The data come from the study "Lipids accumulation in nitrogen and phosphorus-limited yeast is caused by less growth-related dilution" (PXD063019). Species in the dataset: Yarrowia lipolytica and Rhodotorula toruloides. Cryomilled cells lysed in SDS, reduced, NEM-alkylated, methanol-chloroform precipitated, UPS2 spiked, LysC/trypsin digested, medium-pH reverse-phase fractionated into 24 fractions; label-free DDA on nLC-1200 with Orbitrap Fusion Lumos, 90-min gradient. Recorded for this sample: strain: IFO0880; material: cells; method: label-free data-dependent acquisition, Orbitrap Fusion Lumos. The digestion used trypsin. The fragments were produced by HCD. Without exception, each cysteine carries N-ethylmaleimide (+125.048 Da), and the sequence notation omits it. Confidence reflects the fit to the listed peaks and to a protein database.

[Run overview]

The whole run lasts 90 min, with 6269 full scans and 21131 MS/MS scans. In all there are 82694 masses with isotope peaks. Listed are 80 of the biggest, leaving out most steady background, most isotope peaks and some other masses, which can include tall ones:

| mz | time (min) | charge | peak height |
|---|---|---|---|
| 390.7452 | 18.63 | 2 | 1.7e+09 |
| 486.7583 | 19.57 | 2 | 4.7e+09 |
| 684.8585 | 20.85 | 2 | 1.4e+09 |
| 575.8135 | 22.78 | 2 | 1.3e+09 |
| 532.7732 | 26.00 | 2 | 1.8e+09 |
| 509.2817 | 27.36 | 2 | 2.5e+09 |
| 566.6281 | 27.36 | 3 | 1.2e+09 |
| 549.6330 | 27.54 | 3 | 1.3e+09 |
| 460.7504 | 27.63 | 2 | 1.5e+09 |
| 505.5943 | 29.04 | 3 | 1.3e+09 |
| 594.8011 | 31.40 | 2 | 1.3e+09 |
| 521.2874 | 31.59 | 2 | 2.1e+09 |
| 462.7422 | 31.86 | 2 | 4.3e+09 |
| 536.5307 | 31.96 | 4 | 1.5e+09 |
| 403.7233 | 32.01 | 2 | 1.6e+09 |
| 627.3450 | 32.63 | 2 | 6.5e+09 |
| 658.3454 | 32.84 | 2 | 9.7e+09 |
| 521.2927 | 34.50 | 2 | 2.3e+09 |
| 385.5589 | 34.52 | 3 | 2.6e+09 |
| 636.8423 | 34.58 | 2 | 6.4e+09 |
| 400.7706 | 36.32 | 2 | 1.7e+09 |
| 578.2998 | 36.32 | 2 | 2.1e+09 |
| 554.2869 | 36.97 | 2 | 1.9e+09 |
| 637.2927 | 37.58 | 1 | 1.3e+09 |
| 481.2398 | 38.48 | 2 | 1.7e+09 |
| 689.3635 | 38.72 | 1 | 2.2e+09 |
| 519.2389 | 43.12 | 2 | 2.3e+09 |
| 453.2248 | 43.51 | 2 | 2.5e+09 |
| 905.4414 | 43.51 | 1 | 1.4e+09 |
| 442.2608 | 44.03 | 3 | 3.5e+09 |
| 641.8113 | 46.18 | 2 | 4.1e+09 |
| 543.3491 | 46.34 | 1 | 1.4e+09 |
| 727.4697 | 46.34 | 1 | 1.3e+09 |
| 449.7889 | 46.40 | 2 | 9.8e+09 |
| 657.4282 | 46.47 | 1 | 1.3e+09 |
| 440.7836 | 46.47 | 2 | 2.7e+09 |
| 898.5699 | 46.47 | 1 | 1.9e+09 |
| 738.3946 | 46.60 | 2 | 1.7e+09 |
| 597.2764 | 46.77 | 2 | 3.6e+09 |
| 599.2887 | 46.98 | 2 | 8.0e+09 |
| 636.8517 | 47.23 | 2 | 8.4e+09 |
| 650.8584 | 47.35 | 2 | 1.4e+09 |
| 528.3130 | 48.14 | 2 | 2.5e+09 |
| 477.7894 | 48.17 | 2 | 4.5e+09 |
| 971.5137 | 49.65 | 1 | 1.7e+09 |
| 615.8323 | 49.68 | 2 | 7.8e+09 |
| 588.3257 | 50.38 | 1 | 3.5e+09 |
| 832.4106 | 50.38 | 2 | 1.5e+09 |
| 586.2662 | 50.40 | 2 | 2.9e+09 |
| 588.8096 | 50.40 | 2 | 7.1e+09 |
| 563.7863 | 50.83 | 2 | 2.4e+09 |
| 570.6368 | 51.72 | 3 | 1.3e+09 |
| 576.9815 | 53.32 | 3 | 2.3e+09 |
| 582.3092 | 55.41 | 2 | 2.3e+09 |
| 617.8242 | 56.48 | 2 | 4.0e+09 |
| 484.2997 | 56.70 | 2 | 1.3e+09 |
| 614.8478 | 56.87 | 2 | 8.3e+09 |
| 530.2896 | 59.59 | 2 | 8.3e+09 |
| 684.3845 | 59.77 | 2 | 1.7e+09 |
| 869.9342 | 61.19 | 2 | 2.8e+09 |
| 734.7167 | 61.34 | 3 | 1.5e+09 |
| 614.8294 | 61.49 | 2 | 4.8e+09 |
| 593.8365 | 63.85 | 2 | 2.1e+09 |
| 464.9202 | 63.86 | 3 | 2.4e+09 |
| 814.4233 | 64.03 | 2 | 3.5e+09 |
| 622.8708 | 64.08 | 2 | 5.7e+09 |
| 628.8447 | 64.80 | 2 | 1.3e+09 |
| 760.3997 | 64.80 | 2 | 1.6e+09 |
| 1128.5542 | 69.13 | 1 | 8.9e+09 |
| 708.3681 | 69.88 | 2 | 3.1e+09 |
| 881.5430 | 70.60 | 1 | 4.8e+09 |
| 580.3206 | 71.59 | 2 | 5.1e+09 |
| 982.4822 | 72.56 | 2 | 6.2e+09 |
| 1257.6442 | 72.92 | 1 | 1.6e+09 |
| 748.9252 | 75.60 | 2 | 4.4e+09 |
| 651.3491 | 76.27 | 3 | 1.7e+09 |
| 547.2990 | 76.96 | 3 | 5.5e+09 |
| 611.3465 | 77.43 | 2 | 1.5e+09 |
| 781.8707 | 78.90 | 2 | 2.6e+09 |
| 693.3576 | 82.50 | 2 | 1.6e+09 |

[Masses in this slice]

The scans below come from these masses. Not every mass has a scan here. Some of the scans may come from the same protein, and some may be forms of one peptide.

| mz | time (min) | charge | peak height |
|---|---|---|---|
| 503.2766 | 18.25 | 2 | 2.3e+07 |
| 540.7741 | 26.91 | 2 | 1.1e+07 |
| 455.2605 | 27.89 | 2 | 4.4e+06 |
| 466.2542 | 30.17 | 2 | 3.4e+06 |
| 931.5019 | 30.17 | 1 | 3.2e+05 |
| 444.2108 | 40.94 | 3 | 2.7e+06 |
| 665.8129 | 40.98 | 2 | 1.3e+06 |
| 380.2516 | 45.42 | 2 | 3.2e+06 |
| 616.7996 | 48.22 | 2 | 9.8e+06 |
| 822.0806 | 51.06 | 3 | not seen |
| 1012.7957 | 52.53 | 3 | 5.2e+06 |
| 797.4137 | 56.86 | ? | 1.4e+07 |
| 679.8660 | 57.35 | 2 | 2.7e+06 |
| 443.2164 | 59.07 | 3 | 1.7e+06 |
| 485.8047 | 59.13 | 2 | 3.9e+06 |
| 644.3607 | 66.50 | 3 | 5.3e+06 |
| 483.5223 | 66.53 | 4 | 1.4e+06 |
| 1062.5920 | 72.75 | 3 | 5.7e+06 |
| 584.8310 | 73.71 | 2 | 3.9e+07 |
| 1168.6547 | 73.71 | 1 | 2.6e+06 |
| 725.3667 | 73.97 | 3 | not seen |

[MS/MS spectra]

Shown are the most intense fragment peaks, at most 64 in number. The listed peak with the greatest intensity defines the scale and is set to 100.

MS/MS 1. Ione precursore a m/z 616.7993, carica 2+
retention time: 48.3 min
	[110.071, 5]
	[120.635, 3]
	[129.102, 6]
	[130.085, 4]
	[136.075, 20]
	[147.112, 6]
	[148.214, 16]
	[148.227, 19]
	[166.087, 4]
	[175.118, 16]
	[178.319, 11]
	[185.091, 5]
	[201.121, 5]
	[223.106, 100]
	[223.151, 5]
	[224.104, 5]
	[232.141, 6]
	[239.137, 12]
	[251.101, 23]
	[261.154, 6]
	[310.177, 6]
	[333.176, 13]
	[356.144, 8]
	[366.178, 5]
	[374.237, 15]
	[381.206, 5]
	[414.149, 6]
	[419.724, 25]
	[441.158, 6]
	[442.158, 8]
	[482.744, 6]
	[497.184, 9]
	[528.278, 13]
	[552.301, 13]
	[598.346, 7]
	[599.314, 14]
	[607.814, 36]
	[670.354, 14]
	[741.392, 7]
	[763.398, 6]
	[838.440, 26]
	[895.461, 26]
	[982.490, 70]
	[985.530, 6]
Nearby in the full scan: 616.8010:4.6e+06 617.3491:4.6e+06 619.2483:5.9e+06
Fragment annotation:
- 147.112: y1 +K
- 310.177: y2 +Y
- 381.206: y3 +A
- 528.278: y4 +F
- 599.314: y5 +A
- 670.354: y6 +A
- 741.392: y7 +A
- 838.440: y8 +P
- 419.724: y8++
- 895.461: y9 +G
- 982.490: y10 +S
- 251.101: b2 +SY
- 129.102: y1-H2O
- 130.085: y1-NH3
- 482.744: y10-H2O++
- 223.106: a2
- 136.075: imm. Y
Suggested sequence: SYSGPAAAFAYK, confident, 99%
From: RHTO0S11e04214g1_1 (RHTO0S_11e04214g, A0A061B8Q6)

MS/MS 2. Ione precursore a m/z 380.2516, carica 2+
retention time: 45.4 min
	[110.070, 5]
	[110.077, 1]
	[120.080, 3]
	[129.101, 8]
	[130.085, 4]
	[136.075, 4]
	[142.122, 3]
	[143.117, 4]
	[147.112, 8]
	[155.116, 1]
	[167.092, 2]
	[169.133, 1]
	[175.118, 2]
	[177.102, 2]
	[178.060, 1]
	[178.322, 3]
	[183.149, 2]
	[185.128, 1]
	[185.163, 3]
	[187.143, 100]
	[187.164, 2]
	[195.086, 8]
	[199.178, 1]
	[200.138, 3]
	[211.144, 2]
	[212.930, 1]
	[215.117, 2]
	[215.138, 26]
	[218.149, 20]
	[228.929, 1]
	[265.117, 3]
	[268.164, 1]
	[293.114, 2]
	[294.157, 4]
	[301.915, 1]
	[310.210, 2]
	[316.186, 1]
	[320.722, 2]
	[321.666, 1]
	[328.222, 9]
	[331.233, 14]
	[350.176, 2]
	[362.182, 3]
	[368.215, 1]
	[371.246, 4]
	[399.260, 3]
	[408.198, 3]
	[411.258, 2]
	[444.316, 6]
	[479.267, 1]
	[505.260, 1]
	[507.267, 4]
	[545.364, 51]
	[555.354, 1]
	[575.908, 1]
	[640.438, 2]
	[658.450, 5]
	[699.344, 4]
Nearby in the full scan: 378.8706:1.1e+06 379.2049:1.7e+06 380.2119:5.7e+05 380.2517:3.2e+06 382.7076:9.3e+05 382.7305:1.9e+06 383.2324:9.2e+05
Fragment annotation:
- 147.112: y1 +K
- 218.149: y2 +A
- 331.233: y3 +I
- 444.316: y4 +L
- 545.364: y5 +T
- 658.450: y6 +L
- 215.138: b2 +TL
- 316.186: b3 +T
- 129.101: y1-H2O
- 130.085: y1-NH3
- 200.138: y2-H2O
- 640.438: y6-H2O
- 320.722: y6-H2O++
- 411.258: b4-H2O
- 187.143: a2
- 371.246: precursor-H2O++
- 185.128: internal IA
- 310.210: internal LTL-H2O
- 328.222: internal LTL
- 399.260: internal TLIA
Suggested sequence: TLTLIAK, probable, 95%
From: BY PROTMAP: gi|472583864|gb|EMS21480.1| Ras GTPase-activating protein [Rhodosporidium toruloides NP11] gi|647403649|emb|CDR49740.1| RHTO0S31e00562g1_1 [Rhodosporidium toruloides] (FGENESH: predicted gene_16.47, A0A0K3CRN1)

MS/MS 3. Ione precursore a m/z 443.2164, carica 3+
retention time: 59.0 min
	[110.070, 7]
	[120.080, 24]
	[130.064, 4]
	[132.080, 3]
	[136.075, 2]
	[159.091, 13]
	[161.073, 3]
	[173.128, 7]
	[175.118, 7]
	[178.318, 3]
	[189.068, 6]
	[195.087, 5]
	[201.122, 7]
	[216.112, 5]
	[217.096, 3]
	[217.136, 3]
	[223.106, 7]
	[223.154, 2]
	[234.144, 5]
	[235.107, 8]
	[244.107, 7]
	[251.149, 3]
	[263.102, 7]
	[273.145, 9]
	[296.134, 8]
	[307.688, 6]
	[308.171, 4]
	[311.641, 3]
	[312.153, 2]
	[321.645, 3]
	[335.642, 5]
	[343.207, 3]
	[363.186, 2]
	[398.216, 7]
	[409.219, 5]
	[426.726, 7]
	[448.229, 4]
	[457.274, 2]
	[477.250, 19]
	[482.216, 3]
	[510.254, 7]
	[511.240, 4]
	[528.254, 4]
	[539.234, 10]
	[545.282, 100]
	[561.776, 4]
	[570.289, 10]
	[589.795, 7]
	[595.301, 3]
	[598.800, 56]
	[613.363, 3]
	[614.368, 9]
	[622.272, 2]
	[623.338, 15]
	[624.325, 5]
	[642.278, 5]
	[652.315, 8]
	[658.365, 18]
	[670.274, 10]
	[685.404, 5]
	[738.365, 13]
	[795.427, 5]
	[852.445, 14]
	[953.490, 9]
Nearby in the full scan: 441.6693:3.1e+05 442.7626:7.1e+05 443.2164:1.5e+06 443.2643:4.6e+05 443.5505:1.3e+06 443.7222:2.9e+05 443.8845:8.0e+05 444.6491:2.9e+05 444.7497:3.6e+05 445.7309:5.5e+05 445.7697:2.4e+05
Fragment annotation:
- 175.118: y1 +R
- 448.229: y3 +SW
- 545.282: y4 +P
- 273.145: y4++
- 658.365: y5 +I
- 795.427: y6 +H
- 398.216: y6++
- 852.445: y7 +G
- 426.726: y7++
- 953.490: y8 +T
- 477.250: y8++
- 570.289: y9++ +W
- 598.800: y10++ +G
- 189.068: b2 +MG
- 670.274: b6
- 335.642: b6++
- 528.254: y4-NH3
- 561.776: y9-NH3++
- 589.795: y10-H2O++
- 161.073: a2
- 642.278: a6
- 195.087: internal GH
- 216.112: internal GW-CO
- 223.154: internal HI-CO
- 244.107: internal GW
- 251.149: internal HI
- 296.134: internal TGH
- 308.171: internal GHI
- 409.219: internal TGHI
- 482.216: internal WTGH
- 110.070: imm. H
- 159.091: imm. W
Suggested sequence: MGWTGHIPSWR, confident, 99%
From: Golgi apyrase (Rt10032_c02g0937, A0A511K992)

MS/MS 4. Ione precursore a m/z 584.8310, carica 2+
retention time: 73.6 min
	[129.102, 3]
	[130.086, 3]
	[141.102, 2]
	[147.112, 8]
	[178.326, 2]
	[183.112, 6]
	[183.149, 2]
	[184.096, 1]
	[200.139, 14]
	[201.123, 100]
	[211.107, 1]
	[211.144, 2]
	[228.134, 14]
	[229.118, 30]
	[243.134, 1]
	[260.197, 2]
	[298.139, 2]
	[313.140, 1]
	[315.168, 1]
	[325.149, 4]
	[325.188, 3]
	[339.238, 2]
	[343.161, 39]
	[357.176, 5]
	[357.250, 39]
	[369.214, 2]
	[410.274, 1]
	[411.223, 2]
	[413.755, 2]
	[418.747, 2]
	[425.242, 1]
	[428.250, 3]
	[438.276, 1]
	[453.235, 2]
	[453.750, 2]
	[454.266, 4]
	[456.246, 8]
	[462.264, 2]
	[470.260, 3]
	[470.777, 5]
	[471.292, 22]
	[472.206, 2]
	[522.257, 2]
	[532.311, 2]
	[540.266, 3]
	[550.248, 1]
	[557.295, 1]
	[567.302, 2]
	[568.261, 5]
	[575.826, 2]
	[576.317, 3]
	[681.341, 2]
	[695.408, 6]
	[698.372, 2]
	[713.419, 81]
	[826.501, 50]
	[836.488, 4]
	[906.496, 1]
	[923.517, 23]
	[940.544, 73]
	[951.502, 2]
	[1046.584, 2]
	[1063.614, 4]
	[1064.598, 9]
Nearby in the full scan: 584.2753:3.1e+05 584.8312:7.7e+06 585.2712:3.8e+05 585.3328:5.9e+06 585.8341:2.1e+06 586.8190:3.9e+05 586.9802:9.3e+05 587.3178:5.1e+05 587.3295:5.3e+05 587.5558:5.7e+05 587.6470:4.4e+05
Fragment annotation:
- 147.112: y1 +K
- 260.197: y2 +L
- 357.250: y3 +P
- 471.292: y4 +N
- 713.419: y6 +EI
- 826.501: y7 +L
- 413.755: y7++
- 940.544: y8 +N
- 470.777: y8++
- 229.118: b2 +DL
- 343.161: b3 +N
- 456.246: b4 +L
- 698.372: b6 +EI
- 129.102: y1-H2O
- 130.086: y1-NH3
- 339.238: y3-H2O
- 454.266: y4-NH3
- 695.408: y6-H2O
- 923.517: y8-NH3
- 462.264: y8-NH3++
- 211.107: b2-H2O
- 325.149: b3-H2O
- 568.261: b5-NH3
- 681.341: b6-NH3
- 201.123: a2
- 315.168: a3
- 428.250: a4
- 575.826: precursor-H2O++
- 576.317: precursor-NH3++
- 183.149: internal PL-CO
- 200.139: internal LN-CO
- 211.144: internal PL
- 228.134: internal LN
- 243.134: internal LE
- 325.188: internal INP
- 357.176: internal NLE
- 470.260: internal LNLE
Suggested sequence: DLNLEINPLK, confident, 99%
From: BY PROTMAP: gi|472583864|gb|EMS21480.1| Ras GTPase-activating protein [Rhodosporidium toruloides NP11] gi|647403649|emb|CDR49740.1| RHTO0S31e00562g1_1 [Rhodosporidium toruloides] (FGENESH: predicted gene_16.47, A0A0K3CRN1)

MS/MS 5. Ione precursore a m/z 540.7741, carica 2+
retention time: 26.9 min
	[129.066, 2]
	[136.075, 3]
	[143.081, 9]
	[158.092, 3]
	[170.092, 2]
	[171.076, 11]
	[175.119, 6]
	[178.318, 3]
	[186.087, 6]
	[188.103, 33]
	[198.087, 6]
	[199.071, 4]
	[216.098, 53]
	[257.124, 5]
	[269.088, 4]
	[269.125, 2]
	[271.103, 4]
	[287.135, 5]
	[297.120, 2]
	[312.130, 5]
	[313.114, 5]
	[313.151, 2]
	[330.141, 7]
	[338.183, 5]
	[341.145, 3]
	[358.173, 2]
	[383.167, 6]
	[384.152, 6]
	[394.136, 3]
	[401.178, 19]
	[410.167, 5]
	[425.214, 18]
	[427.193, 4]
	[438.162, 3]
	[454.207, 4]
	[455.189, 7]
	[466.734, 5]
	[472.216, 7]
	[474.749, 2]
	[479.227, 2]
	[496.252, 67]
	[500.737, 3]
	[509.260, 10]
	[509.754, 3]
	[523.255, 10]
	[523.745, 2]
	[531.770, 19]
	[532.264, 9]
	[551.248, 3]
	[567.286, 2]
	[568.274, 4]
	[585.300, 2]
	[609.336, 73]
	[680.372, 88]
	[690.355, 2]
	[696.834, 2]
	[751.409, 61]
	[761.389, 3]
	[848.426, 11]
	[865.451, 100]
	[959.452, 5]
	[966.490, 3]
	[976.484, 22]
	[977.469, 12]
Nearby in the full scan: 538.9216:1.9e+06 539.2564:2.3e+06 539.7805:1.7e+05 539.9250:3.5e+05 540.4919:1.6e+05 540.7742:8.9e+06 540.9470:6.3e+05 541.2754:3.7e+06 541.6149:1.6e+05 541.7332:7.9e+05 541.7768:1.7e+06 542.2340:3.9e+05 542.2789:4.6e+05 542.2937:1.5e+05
Fragment annotation:
- 175.119: y1 +R
- 338.183: y2 +Y
- 425.214: y3 +S
- 496.252: y4 +A
- 609.336: y5 +I
- 680.372: y6 +A
- 751.409: y7 +A
- 865.451: y8 +N
- 216.098: b2 +NT
- 330.141: b3 +N
- 401.178: b4 +A
- 472.216: b5 +A
- 585.300: b6 +I
- 158.092: y1-NH3
- 479.227: y4-NH3
- 848.426: y8-NH3
- 474.749: y9-H2O++
- 198.087: b2-H2O
- 199.071: b2-NH3
- 312.130: b3-H2O
- 313.114: b3-NH3
- 383.167: b4-H2O
- 384.152: b4-NH3
- 454.207: b5-H2O
- 455.189: b5-NH3
- 567.286: b6-H2O
- 568.274: b6-NH3
- 188.103: a2
- 531.770: precursor-H2O++
- 532.264: precursor-NH3++
- 143.081: internal AA
- 186.087: internal NA
- 257.124: internal NAA
- 269.125: internal TNA-H2O
- 287.135: internal TNA
- 358.173: internal TNAA
- 136.075: imm. Y
Suggested sequence: NTNAAIASYR, confident, 99%
From: BY PROTMAP: gi|472582356|gb|EMS20048.1| cell division control protein 23 [Rhodosporidium toruloides NP11] gi|647400260|emb|CDR45565.1| RHTO0S11e02036g1_1 [Rhodosporidium toruloides] (FGENESH: predicted gene_3.72, A0A0K3CB45)

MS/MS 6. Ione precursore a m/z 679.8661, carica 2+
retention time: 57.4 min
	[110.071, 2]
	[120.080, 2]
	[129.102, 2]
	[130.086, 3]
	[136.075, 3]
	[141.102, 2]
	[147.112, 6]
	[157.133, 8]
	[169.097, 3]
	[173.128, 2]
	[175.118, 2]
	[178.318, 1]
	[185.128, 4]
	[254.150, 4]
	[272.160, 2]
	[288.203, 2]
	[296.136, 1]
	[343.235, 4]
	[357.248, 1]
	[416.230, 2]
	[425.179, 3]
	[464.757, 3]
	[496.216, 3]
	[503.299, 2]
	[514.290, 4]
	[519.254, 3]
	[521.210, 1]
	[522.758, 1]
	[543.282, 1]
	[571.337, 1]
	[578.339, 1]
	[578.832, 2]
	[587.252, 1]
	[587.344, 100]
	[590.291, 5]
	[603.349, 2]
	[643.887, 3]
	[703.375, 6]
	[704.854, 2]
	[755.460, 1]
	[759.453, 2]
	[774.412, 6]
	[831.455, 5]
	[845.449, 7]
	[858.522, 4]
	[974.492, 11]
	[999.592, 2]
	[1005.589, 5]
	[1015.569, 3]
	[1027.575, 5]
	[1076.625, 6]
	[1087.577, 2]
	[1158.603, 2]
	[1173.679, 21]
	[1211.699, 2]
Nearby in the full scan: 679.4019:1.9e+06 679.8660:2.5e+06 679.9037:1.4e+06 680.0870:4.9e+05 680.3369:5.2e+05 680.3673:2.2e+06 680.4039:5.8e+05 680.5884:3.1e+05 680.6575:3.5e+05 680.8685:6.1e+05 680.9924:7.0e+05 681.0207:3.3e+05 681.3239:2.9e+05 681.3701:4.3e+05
Fragment annotation:
- 175.118: y1 +R
- 519.254: y4 +TNE
- 590.291: y5 +A
- 703.375: y6 +L
- 774.412: y7 +A
- 845.449: y8 +A
- 974.492: y9 +E
- 1087.577: y10 +I
- 272.160: b3 +LSA
- 514.290: b5 +IE
- 254.150: b3-H2O
- 173.128: a2
Suggested sequence: LSAIEAALATNER, confident, 99%
From: RHTO0S06e06920g1_1 (RHTO0S_06e06920g, A0A061AW88)

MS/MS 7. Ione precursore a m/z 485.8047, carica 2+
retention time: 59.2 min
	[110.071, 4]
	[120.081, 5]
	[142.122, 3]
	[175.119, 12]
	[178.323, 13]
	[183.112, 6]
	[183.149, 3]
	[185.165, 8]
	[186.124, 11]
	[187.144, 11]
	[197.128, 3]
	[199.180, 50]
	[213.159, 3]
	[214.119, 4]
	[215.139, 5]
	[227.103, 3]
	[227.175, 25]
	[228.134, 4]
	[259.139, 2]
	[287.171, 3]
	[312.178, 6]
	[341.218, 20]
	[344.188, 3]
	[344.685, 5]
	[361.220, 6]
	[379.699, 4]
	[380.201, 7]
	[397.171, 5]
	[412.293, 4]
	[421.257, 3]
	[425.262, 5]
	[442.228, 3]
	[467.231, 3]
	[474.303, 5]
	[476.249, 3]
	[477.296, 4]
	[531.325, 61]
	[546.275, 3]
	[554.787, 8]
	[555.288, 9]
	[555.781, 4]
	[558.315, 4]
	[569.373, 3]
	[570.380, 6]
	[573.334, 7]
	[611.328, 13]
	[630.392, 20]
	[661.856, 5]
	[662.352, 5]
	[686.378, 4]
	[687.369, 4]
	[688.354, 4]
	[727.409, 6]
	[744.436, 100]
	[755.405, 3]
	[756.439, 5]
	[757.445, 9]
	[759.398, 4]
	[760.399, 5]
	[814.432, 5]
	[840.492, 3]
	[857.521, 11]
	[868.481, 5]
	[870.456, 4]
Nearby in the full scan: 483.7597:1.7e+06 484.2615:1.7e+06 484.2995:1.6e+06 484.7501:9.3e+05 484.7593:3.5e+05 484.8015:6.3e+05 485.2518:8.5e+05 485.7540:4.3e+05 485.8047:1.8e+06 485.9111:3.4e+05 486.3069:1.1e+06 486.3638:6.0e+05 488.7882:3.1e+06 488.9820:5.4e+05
Fragment annotation:
- 175.119: y1 +R
- 361.220: y3 +SV
- 474.303: y4 +L
- 531.325: y5 +G
- 630.392: y6 +V
- 744.436: y7 +N
- 857.521: y8 +L
- 227.175: b2 +LL
- 341.218: b3 +N
- 727.409: y7-NH3
- 840.492: y8-NH3
- 199.180: a2
- 477.296: precursor-NH3++
- 186.124: internal NV-CO
- 214.119: internal NV
- 228.134: internal LN
Suggested sequence: LLNVGLSVR, confident, 99%
From: RNA polymerase Rpc34 subunit-domain containing protein (FGENESH: predicted gene_3.663, A0A0K3CGR5)

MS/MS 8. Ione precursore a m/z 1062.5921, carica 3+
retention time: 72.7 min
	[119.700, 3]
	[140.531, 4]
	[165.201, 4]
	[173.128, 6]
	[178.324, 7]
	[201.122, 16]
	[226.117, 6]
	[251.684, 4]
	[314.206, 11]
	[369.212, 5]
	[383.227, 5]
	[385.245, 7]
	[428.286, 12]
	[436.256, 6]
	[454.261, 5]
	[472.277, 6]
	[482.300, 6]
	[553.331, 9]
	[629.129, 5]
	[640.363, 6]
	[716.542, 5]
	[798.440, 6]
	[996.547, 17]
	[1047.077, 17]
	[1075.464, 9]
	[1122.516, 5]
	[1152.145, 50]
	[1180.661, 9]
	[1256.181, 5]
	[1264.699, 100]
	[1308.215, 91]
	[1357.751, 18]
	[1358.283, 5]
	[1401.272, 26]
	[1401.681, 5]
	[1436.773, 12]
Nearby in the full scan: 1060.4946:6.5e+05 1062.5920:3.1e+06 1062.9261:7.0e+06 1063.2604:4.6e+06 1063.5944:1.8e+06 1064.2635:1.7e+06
Fragment annotation: -
Suggested sequence: unassigned

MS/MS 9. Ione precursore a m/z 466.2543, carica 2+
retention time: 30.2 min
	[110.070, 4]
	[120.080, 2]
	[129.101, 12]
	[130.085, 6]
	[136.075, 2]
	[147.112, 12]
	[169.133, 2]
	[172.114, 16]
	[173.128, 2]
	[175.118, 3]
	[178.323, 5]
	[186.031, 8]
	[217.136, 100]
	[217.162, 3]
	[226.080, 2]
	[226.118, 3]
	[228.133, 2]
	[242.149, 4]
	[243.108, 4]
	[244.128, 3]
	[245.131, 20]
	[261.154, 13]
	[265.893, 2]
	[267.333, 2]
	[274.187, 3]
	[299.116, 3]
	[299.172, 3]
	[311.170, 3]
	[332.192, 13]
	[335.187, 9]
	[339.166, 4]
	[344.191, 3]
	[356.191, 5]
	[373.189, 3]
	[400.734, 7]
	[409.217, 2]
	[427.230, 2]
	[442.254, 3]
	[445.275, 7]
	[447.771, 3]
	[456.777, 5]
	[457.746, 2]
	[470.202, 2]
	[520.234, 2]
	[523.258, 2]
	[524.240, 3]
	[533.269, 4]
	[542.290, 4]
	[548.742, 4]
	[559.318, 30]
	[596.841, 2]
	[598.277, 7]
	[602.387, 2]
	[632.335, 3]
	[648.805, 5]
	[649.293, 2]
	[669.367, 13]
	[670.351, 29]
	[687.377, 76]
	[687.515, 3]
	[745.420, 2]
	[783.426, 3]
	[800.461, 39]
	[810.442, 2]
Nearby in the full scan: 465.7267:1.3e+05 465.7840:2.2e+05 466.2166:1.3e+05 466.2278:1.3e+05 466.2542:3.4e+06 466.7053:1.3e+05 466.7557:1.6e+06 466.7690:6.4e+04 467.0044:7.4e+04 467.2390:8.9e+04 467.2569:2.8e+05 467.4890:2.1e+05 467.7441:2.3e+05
Fragment annotation:
- 147.112: y1 +K
- 261.154: y2 +N
- 332.192: y3 +A
- 445.275: y4 +L
- 559.318: y5 +N
- 687.377: y6 +Q
- 344.191: y6++
- 800.461: y7 +L
- 400.734: y7++
- 245.131: b2 +ML
- 373.189: b3 +Q
- 129.101: y1-H2O
- 130.085: y1-NH3
- 244.128: y2-NH3
- 542.290: y5-NH3
- 670.351: y6-NH3
- 783.426: y7-NH3
- 470.202: b4-NH3
- 217.136: a2
- 228.133: internal NL
- 242.149: internal LQ
- 243.108: internal QN
- 299.172: internal NLA
- 356.191: internal LQN
- 427.230: internal QNLA
Suggested sequence: MLQNLANK, confident, 99%
From: BY PROTMAP: gi|472583864|gb|EMS21480.1| Ras GTPase-activating protein [Rhodosporidium toruloides NP11] gi|647403649|emb|CDR49740.1| RHTO0S31e00562g1_1 [Rhodosporidium toruloides] (FGENESH: predicted gene_16.47, A0A0K3CRN1)

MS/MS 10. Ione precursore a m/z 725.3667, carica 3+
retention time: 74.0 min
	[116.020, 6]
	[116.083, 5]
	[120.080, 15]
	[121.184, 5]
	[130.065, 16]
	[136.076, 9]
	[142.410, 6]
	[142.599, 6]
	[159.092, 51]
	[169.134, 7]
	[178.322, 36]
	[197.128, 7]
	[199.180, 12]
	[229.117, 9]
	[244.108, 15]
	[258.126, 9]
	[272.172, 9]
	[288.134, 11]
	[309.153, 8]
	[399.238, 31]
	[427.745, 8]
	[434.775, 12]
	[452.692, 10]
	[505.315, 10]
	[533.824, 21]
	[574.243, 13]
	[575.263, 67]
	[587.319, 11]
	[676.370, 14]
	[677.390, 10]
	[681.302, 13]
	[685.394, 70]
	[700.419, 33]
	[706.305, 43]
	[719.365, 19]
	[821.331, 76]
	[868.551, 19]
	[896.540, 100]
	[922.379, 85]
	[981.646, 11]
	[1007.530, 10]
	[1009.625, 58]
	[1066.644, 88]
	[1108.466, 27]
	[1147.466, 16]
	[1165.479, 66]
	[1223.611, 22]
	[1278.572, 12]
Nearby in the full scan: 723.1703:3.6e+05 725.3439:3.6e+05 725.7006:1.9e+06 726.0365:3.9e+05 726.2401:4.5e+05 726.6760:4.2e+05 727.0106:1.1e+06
Fragment annotation:
- 700.419: b6
- 399.238: b7++ +P
- 896.540: b8 +V
- 1009.625: b9 +I
- 505.315: b9++
- 1066.644: b10 +G
- 533.824: b10++
- 677.390: b12++ +WT
- 136.076: imm. Y
- 159.092: imm. W
Suggested sequence: LVRPYAPVIGWTDM[Oxidation]PCGR as its M+2 isotope, unlikely, 35%
From: RNA polymerase Rpc34 subunit-domain containing protein (FGENESH: predicted gene_3.663, A0A0K3CGR5), if the peptide is right

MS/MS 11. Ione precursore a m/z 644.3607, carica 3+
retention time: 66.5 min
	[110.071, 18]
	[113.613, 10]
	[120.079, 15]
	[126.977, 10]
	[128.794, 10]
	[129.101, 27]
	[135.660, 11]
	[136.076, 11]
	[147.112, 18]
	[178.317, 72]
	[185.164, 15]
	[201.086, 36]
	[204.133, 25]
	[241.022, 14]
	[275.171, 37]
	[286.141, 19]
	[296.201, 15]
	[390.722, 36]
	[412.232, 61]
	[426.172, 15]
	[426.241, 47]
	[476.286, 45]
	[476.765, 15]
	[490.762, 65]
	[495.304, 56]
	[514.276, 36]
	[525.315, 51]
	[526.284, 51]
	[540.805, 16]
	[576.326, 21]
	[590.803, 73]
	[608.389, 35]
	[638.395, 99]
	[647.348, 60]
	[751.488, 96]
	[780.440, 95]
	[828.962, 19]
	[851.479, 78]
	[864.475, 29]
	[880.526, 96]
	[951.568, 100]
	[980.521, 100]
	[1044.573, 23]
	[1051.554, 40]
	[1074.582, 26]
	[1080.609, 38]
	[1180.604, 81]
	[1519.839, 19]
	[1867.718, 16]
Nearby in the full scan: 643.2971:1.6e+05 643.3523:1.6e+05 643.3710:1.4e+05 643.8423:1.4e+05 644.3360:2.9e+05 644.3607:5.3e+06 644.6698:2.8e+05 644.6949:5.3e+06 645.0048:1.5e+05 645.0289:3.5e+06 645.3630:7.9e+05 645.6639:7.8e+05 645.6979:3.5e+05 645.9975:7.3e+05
Fragment annotation:
- 147.112: y1 +K
- 204.133: y2 +G
- 275.171: y3 +A
- 412.232: y4 +H
- 525.315: y5 +L
- 638.395: y6 +L
- 751.488: y7 +L
- 880.526: y8 +E
- 951.568: y9 +A
- 476.286: y9++
- 1080.609: y10 +E
- 540.805: y10++
- 576.326: y11++ +A
- 495.304: b5
- 608.389: b6 +L
- 780.440: b8 +GD
- 390.722: b8++
- 851.479: b9 +A
- 426.241: b9++
- 980.521: b10 +E
- 490.762: b10++
- 1051.554: b11 +A
- 526.284: b11++
- 1180.604: b12 +E
- 590.803: b12++
- 647.348: b13++ +L
- 1519.839: b15 +LL
- 828.962: b16++ +H
- 864.475: b17++ +A
- 129.101: y1-H2O
- 201.086: internal AE
- 286.141: internal LGD
- 110.071: imm. H
Suggested sequence: ARPAVLGDAEAELLLHAGK, confident, 99%
From: BY PROTMAP: gi|472580434|gb|EMS18234.1| Homeodomain-like containing protein [Rhodosporidium toruloides NP11] gi|647395147|emb|CDR36351.1| RHTO0S02e00826g1_1 [Rhodosporidium toruloides] (FGENESH: predicted gene_1.425, A0A0K3C4K6)

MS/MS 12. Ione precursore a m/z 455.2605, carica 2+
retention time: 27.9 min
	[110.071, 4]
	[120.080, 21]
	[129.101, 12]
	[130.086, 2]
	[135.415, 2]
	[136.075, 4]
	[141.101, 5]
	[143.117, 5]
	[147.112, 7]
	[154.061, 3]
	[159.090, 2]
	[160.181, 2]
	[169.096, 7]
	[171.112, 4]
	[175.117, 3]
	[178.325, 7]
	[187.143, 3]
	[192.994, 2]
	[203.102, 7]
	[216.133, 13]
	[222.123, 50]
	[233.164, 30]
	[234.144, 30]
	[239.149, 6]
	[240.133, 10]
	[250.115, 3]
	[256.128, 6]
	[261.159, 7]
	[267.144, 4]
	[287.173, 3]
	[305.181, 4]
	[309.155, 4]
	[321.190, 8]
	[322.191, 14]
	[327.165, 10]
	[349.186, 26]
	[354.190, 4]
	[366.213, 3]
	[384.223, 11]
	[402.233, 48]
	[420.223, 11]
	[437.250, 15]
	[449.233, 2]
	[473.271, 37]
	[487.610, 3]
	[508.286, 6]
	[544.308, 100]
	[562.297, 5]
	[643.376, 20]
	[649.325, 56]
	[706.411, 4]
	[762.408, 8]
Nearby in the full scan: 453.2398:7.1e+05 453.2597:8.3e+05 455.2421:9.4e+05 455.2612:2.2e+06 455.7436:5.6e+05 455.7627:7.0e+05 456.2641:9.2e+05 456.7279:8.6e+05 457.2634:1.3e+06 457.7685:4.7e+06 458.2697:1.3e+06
Fragment annotation: -
Suggested sequence: unidentified

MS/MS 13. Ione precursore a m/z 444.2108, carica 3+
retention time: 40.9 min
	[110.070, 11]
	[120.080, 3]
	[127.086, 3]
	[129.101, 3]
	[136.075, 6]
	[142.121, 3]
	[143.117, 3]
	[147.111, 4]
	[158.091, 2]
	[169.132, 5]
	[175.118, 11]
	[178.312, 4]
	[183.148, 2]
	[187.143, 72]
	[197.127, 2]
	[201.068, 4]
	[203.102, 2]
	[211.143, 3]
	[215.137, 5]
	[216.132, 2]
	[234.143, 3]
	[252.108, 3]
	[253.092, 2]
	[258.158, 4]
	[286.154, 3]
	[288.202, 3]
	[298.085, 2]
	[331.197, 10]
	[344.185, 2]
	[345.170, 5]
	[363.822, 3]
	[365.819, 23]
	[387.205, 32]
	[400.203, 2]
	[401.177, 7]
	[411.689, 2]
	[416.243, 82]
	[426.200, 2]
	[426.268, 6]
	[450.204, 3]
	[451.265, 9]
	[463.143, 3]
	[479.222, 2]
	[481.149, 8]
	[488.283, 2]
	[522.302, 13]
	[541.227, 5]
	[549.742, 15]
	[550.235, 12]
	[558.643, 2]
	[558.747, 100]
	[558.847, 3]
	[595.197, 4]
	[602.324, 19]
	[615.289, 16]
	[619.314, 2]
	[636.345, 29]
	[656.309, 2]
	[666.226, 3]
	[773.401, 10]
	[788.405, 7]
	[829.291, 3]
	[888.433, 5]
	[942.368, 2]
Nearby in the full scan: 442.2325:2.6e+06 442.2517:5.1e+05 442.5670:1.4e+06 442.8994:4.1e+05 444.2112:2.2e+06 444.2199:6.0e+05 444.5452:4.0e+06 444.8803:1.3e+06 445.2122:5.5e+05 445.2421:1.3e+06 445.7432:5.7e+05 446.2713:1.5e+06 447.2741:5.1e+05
Fragment annotation:
- 175.118: y1 +R
- 288.202: y2 +L
- 451.265: y3 +Y
- 522.302: y4 +A
- 636.345: y5 +N
- 773.401: y6 +H
- 387.205: y6++
- 888.433: y7 +D
- 558.747: y8++ +C
- 615.289: y9++ +I
- 215.137: b2 +TI
- 158.091: y1-NH3
- 619.314: y5-NH3
- 549.742: y8-H2O++
- 550.235: y8-NH3++
- 197.127: b2-H2O
- 187.143: a2
- 252.108: internal HN
- 253.092: internal DH
- 481.149: internal CDH
- 110.070: imm. H
- 136.075: imm. Y
Suggested sequence: TICDHNAYLR, confident, 99%
From: BY PROTMAP: gi|472583864|gb|EMS21480.1| Ras GTPase-activating protein [Rhodosporidium toruloides NP11] gi|647403649|emb|CDR49740.1| RHTO0S31e00562g1_1 [Rhodosporidium toruloides] (FGENESH: predicted gene_16.47, A0A0K3CRN1)

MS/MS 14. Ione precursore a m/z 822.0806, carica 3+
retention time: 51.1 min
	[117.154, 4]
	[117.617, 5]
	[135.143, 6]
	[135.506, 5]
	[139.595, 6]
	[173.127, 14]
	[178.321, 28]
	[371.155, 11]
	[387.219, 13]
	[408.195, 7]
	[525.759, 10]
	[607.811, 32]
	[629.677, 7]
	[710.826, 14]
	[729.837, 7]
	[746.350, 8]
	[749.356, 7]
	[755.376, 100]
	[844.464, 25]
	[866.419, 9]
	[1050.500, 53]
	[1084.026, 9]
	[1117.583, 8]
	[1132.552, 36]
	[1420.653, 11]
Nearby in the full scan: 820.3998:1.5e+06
Fragment annotation:
- 866.419: y8
- 1050.500: y10 +PS
- 525.759: y10++
- 1420.653: y14
- 710.826: y14++
- 746.350: y15++ +A
- 1084.026: y21++
- 1132.552: y22++ +P
- 755.376: y22+++
- 173.127: a2
- 371.155: internal PSAD
Suggested sequence: SIPPSIQIHAPSADPSSSTSQTQK, probable, 90%
From: RNA polymerase Rpc34 subunit-domain containing protein (FGENESH: predicted gene_3.663, A0A0K3CGR5)

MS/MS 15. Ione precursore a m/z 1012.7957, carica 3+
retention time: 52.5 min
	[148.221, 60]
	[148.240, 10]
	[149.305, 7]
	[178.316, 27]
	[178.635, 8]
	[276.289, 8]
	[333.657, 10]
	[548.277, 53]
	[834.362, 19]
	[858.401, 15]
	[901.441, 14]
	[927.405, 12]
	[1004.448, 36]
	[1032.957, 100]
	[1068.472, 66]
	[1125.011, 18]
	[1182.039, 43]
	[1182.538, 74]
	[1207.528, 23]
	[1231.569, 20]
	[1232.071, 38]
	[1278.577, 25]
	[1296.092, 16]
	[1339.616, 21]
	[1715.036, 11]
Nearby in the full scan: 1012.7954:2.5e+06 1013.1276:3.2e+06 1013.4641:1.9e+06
Fragment annotation:
- 548.277: y6
- 834.362: y10
- 1207.528: y15
- 1278.577: y16 +A
- 927.405: y21++
- 1004.448: y23++ +PG
- 1032.957: y24++ +G
- 1068.472: y25++ +A
- 1125.011: y26++ +L
- 1182.039: y27++ +N
- 1231.569: y28++ +V
- 901.441: b9
- 1182.538: y27++ isotope
- 1232.071: y28++ isotope
Suggested sequence: SANSSQVNLAGPGGYFAHAGGSTAGGGN[Deamidated]GTGSAR, probable, 85%
From: a variant or close relative of Golgi apyrase (Rt10032_c02g0937, A0A511K992)

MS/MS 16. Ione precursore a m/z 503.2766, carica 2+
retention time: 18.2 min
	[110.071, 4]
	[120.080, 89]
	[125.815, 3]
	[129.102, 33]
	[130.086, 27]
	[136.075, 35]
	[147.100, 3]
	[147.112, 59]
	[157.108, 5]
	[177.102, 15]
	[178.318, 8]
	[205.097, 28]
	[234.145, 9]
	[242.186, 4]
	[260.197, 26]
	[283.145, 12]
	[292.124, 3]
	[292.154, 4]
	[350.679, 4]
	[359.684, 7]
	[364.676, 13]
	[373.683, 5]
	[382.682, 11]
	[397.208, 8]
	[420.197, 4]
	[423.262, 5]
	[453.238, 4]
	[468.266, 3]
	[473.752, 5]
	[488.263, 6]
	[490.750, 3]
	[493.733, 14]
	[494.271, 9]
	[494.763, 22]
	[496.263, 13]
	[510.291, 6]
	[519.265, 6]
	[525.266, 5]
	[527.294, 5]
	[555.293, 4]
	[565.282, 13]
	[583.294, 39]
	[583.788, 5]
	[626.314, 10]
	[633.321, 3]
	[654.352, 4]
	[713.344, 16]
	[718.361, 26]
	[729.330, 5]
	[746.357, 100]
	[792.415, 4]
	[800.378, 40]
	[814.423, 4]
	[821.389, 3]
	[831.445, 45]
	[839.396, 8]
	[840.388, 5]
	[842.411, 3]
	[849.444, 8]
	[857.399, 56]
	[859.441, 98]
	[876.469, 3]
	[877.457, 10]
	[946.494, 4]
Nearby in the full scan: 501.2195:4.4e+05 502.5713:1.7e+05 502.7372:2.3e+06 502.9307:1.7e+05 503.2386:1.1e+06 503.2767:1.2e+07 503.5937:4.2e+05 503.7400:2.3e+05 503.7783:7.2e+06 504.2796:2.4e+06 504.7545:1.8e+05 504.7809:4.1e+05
Fragment annotation:
- 147.112: y1 +K
- 260.197: y2 +L
- 423.262: y3 +Y
- 510.291: y4 +S
- 792.415: y7 +PGQ
- 849.444: y8 +G
- 496.263: b5
- 583.294: b6 +S
- 292.154: b6++
- 746.357: b7 +Y
- 373.683: b7++
- 859.441: b8 +L
- 129.102: y1-H2O
- 130.086: y1-NH3
- 242.186: y2-H2O
- 831.445: y8-H2O
- 565.282: b6-H2O
- 283.145: b6-H2O++
- 729.330: b7-NH3
- 364.676: b7-H2O++
- 842.411: b8-NH3
- 468.266: a5
- 718.361: a7
- 494.271: precursor-H2O++
- 494.763: precursor-NH3++
- 136.075: imm. Y
Suggested sequence: RGPGQSYLK, confident, 99%
From: BY PROTMAP: gi|472583864|gb|EMS21480.1| Ras GTPase-activating protein [Rhodosporidium toruloides NP11] gi|647403649|emb|CDR49740.1| RHTO0S31e00562g1_1 [Rhodosporidium toruloides] (FGENESH: predicted gene_16.47, A0A0K3CRN1)
Probable co-eluting peptide: FGSSTQYSK, 2+, precursor 502.74. Ions: b2 205.097, y2 234.145, y3 397.208, y4 525.266, y5 626.314, y6 713.344, y7 800.378, y8 857.399

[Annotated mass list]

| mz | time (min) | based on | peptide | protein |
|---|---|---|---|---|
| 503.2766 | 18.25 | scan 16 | RGPGQSYLK | BY PROTMAP: gi|472583864|gb|EMS21480.1| Ras GTPase-activating protein [Rhodosporidium toruloides NP11] gi|647403649|emb|CDR49740.1| RHTO0S31e00562g1_1 [Rhodosporidium toruloides] (A0A0K3CRN1) |
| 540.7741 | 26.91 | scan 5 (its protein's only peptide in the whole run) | NTNAAIASYR | BY PROTMAP: gi|472582356|gb|EMS20048.1| cell division control protein 23 [Rhodosporidium toruloides NP11] gi|647400260|emb|CDR45565.1| RHTO0S11e02036g1_1 [Rhodosporidium toruloides] (A0A0K3CB45) (rests on one peptide) |
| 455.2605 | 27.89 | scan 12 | unassigned | - |
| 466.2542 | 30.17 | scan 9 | MLQNLANK | BY PROTMAP: gi|472583864|gb|EMS21480.1| Ras GTPase-activating protein [Rhodosporidium toruloides NP11] gi|647403649|emb|CDR49740.1| RHTO0S31e00562g1_1 [Rhodosporidium toruloides] (A0A0K3CRN1) |
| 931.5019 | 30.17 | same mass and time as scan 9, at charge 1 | MLQNLANK | BY PROTMAP: gi|472583864|gb|EMS21480.1| Ras GTPase-activating protein [Rhodosporidium toruloides NP11] gi|647403649|emb|CDR49740.1| RHTO0S31e00562g1_1 [Rhodosporidium toruloides] (A0A0K3CRN1) |
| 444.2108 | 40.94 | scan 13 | TICDHNAYLR | BY PROTMAP: gi|472583864|gb|EMS21480.1| Ras GTPase-activating protein [Rhodosporidium toruloides NP11] gi|647403649|emb|CDR49740.1| RHTO0S31e00562g1_1 [Rhodosporidium toruloides] (A0A0K3CRN1) |
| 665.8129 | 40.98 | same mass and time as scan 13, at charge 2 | TICDHNAYLR | BY PROTMAP: gi|472583864|gb|EMS21480.1| Ras GTPase-activating protein [Rhodosporidium toruloides NP11] gi|647403649|emb|CDR49740.1| RHTO0S31e00562g1_1 [Rhodosporidium toruloides] (A0A0K3CRN1) |
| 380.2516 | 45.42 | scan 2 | TLTLIAK | BY PROTMAP: gi|472583864|gb|EMS21480.1| Ras GTPase-activating protein [Rhodosporidium toruloides NP11] gi|647403649|emb|CDR49740.1| RHTO0S31e00562g1_1 [Rhodosporidium toruloides] (A0A0K3CRN1) |
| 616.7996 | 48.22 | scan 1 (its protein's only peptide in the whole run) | SYSGPAAAFAYK | RHTO0S11e04214g1_1 (A0A061B8Q6) (rests on one peptide) |
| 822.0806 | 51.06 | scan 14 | SIPPSIQIHAPSADPSSSTSQTQK | RNA polymerase Rpc34 subunit-domain containing protein (A0A0K3CGR5) |
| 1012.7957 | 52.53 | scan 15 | SANSSQVNLAGPGGYFAHAGGSTAGGGN[Deamidated]GTGSAR | a variant or close relative of Golgi apyrase (A0A511K992) |
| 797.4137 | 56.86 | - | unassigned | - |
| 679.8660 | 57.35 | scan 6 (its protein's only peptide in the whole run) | LSAIEAALATNER | RHTO0S06e06920g1_1 (A0A061AW88) (rests on one peptide) |
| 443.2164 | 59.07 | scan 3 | MGWTGHIPSWR | Golgi apyrase (A0A511K992) |
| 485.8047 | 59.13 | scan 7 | LLNVGLSVR | RNA polymerase Rpc34 subunit-domain containing protein (A0A0K3CGR5) |
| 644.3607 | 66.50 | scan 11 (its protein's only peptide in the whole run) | ARPAVLGDAEAELLLHAGK | BY PROTMAP: gi|472580434|gb|EMS18234.1| Homeodomain-like containing protein [Rhodosporidium toruloides NP11] gi|647395147|emb|CDR36351.1| RHTO0S02e00826g1_1 [Rhodosporidium toruloides] (A0A0K3C4K6) (rests on one peptide) |
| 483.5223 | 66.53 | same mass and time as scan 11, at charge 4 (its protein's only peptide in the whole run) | ARPAVLGDAEAELLLHAGK | BY PROTMAP: gi|472580434|gb|EMS18234.1| Homeodomain-like containing protein [Rhodosporidium toruloides NP11] gi|647395147|emb|CDR36351.1| RHTO0S02e00826g1_1 [Rhodosporidium toruloides] (A0A0K3C4K6) (rests on one peptide) |
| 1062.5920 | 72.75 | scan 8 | unassigned | - |
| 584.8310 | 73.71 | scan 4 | DLNLEINPLK | BY PROTMAP: gi|472583864|gb|EMS21480.1| Ras GTPase-activating protein [Rhodosporidium toruloides NP11] gi|647403649|emb|CDR49740.1| RHTO0S31e00562g1_1 [Rhodosporidium toruloides] (A0A0K3CRN1) |
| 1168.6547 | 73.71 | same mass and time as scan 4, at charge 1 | DLNLEINPLK | BY PROTMAP: gi|472583864|gb|EMS21480.1| Ras GTPase-activating protein [Rhodosporidium toruloides NP11] gi|647403649|emb|CDR49740.1| RHTO0S31e00562g1_1 [Rhodosporidium toruloides] (A0A0K3CRN1) |
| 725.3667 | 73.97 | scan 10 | LVRPYAPVIGWTDM[Oxidation]PCGR as its M+2 isotope (only a guess) | RNA polymerase Rpc34 subunit-domain containing protein (A0A0K3CGR5), if the peptide is right |

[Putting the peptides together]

- Scans 2, 4, 9, 13 and 16: 5 peptides of BY PROTMAP: gi|472583864|gb|EMS21480.1| Ras GTPase-activating protein [Rhodosporidium toruloides NP11] gi|647403649|emb|CDR49740.1| RHTO0S31e00562g1_1 [Rhodosporidium toruloides] (FGENESH: predicted gene_16.47, A0A0K3CRN1). These scans cover residues 205-213, 228-237, 367-381 and 619-628 of its 771 residues.
- Scans 3 and 15: 2 peptides of Golgi apyrase (Rt10032_c02g0937, A0A511K992) or of its close relatives.
- Scans 7 and 14: 2 peptides of RNA polymerase Rpc34 subunit-domain containing protein (FGENESH: predicted gene_3.663, A0A0K3CGR5). These scans cover residues 31-39 and 203-226 of its 581 residues. Scan 10 may belong here too.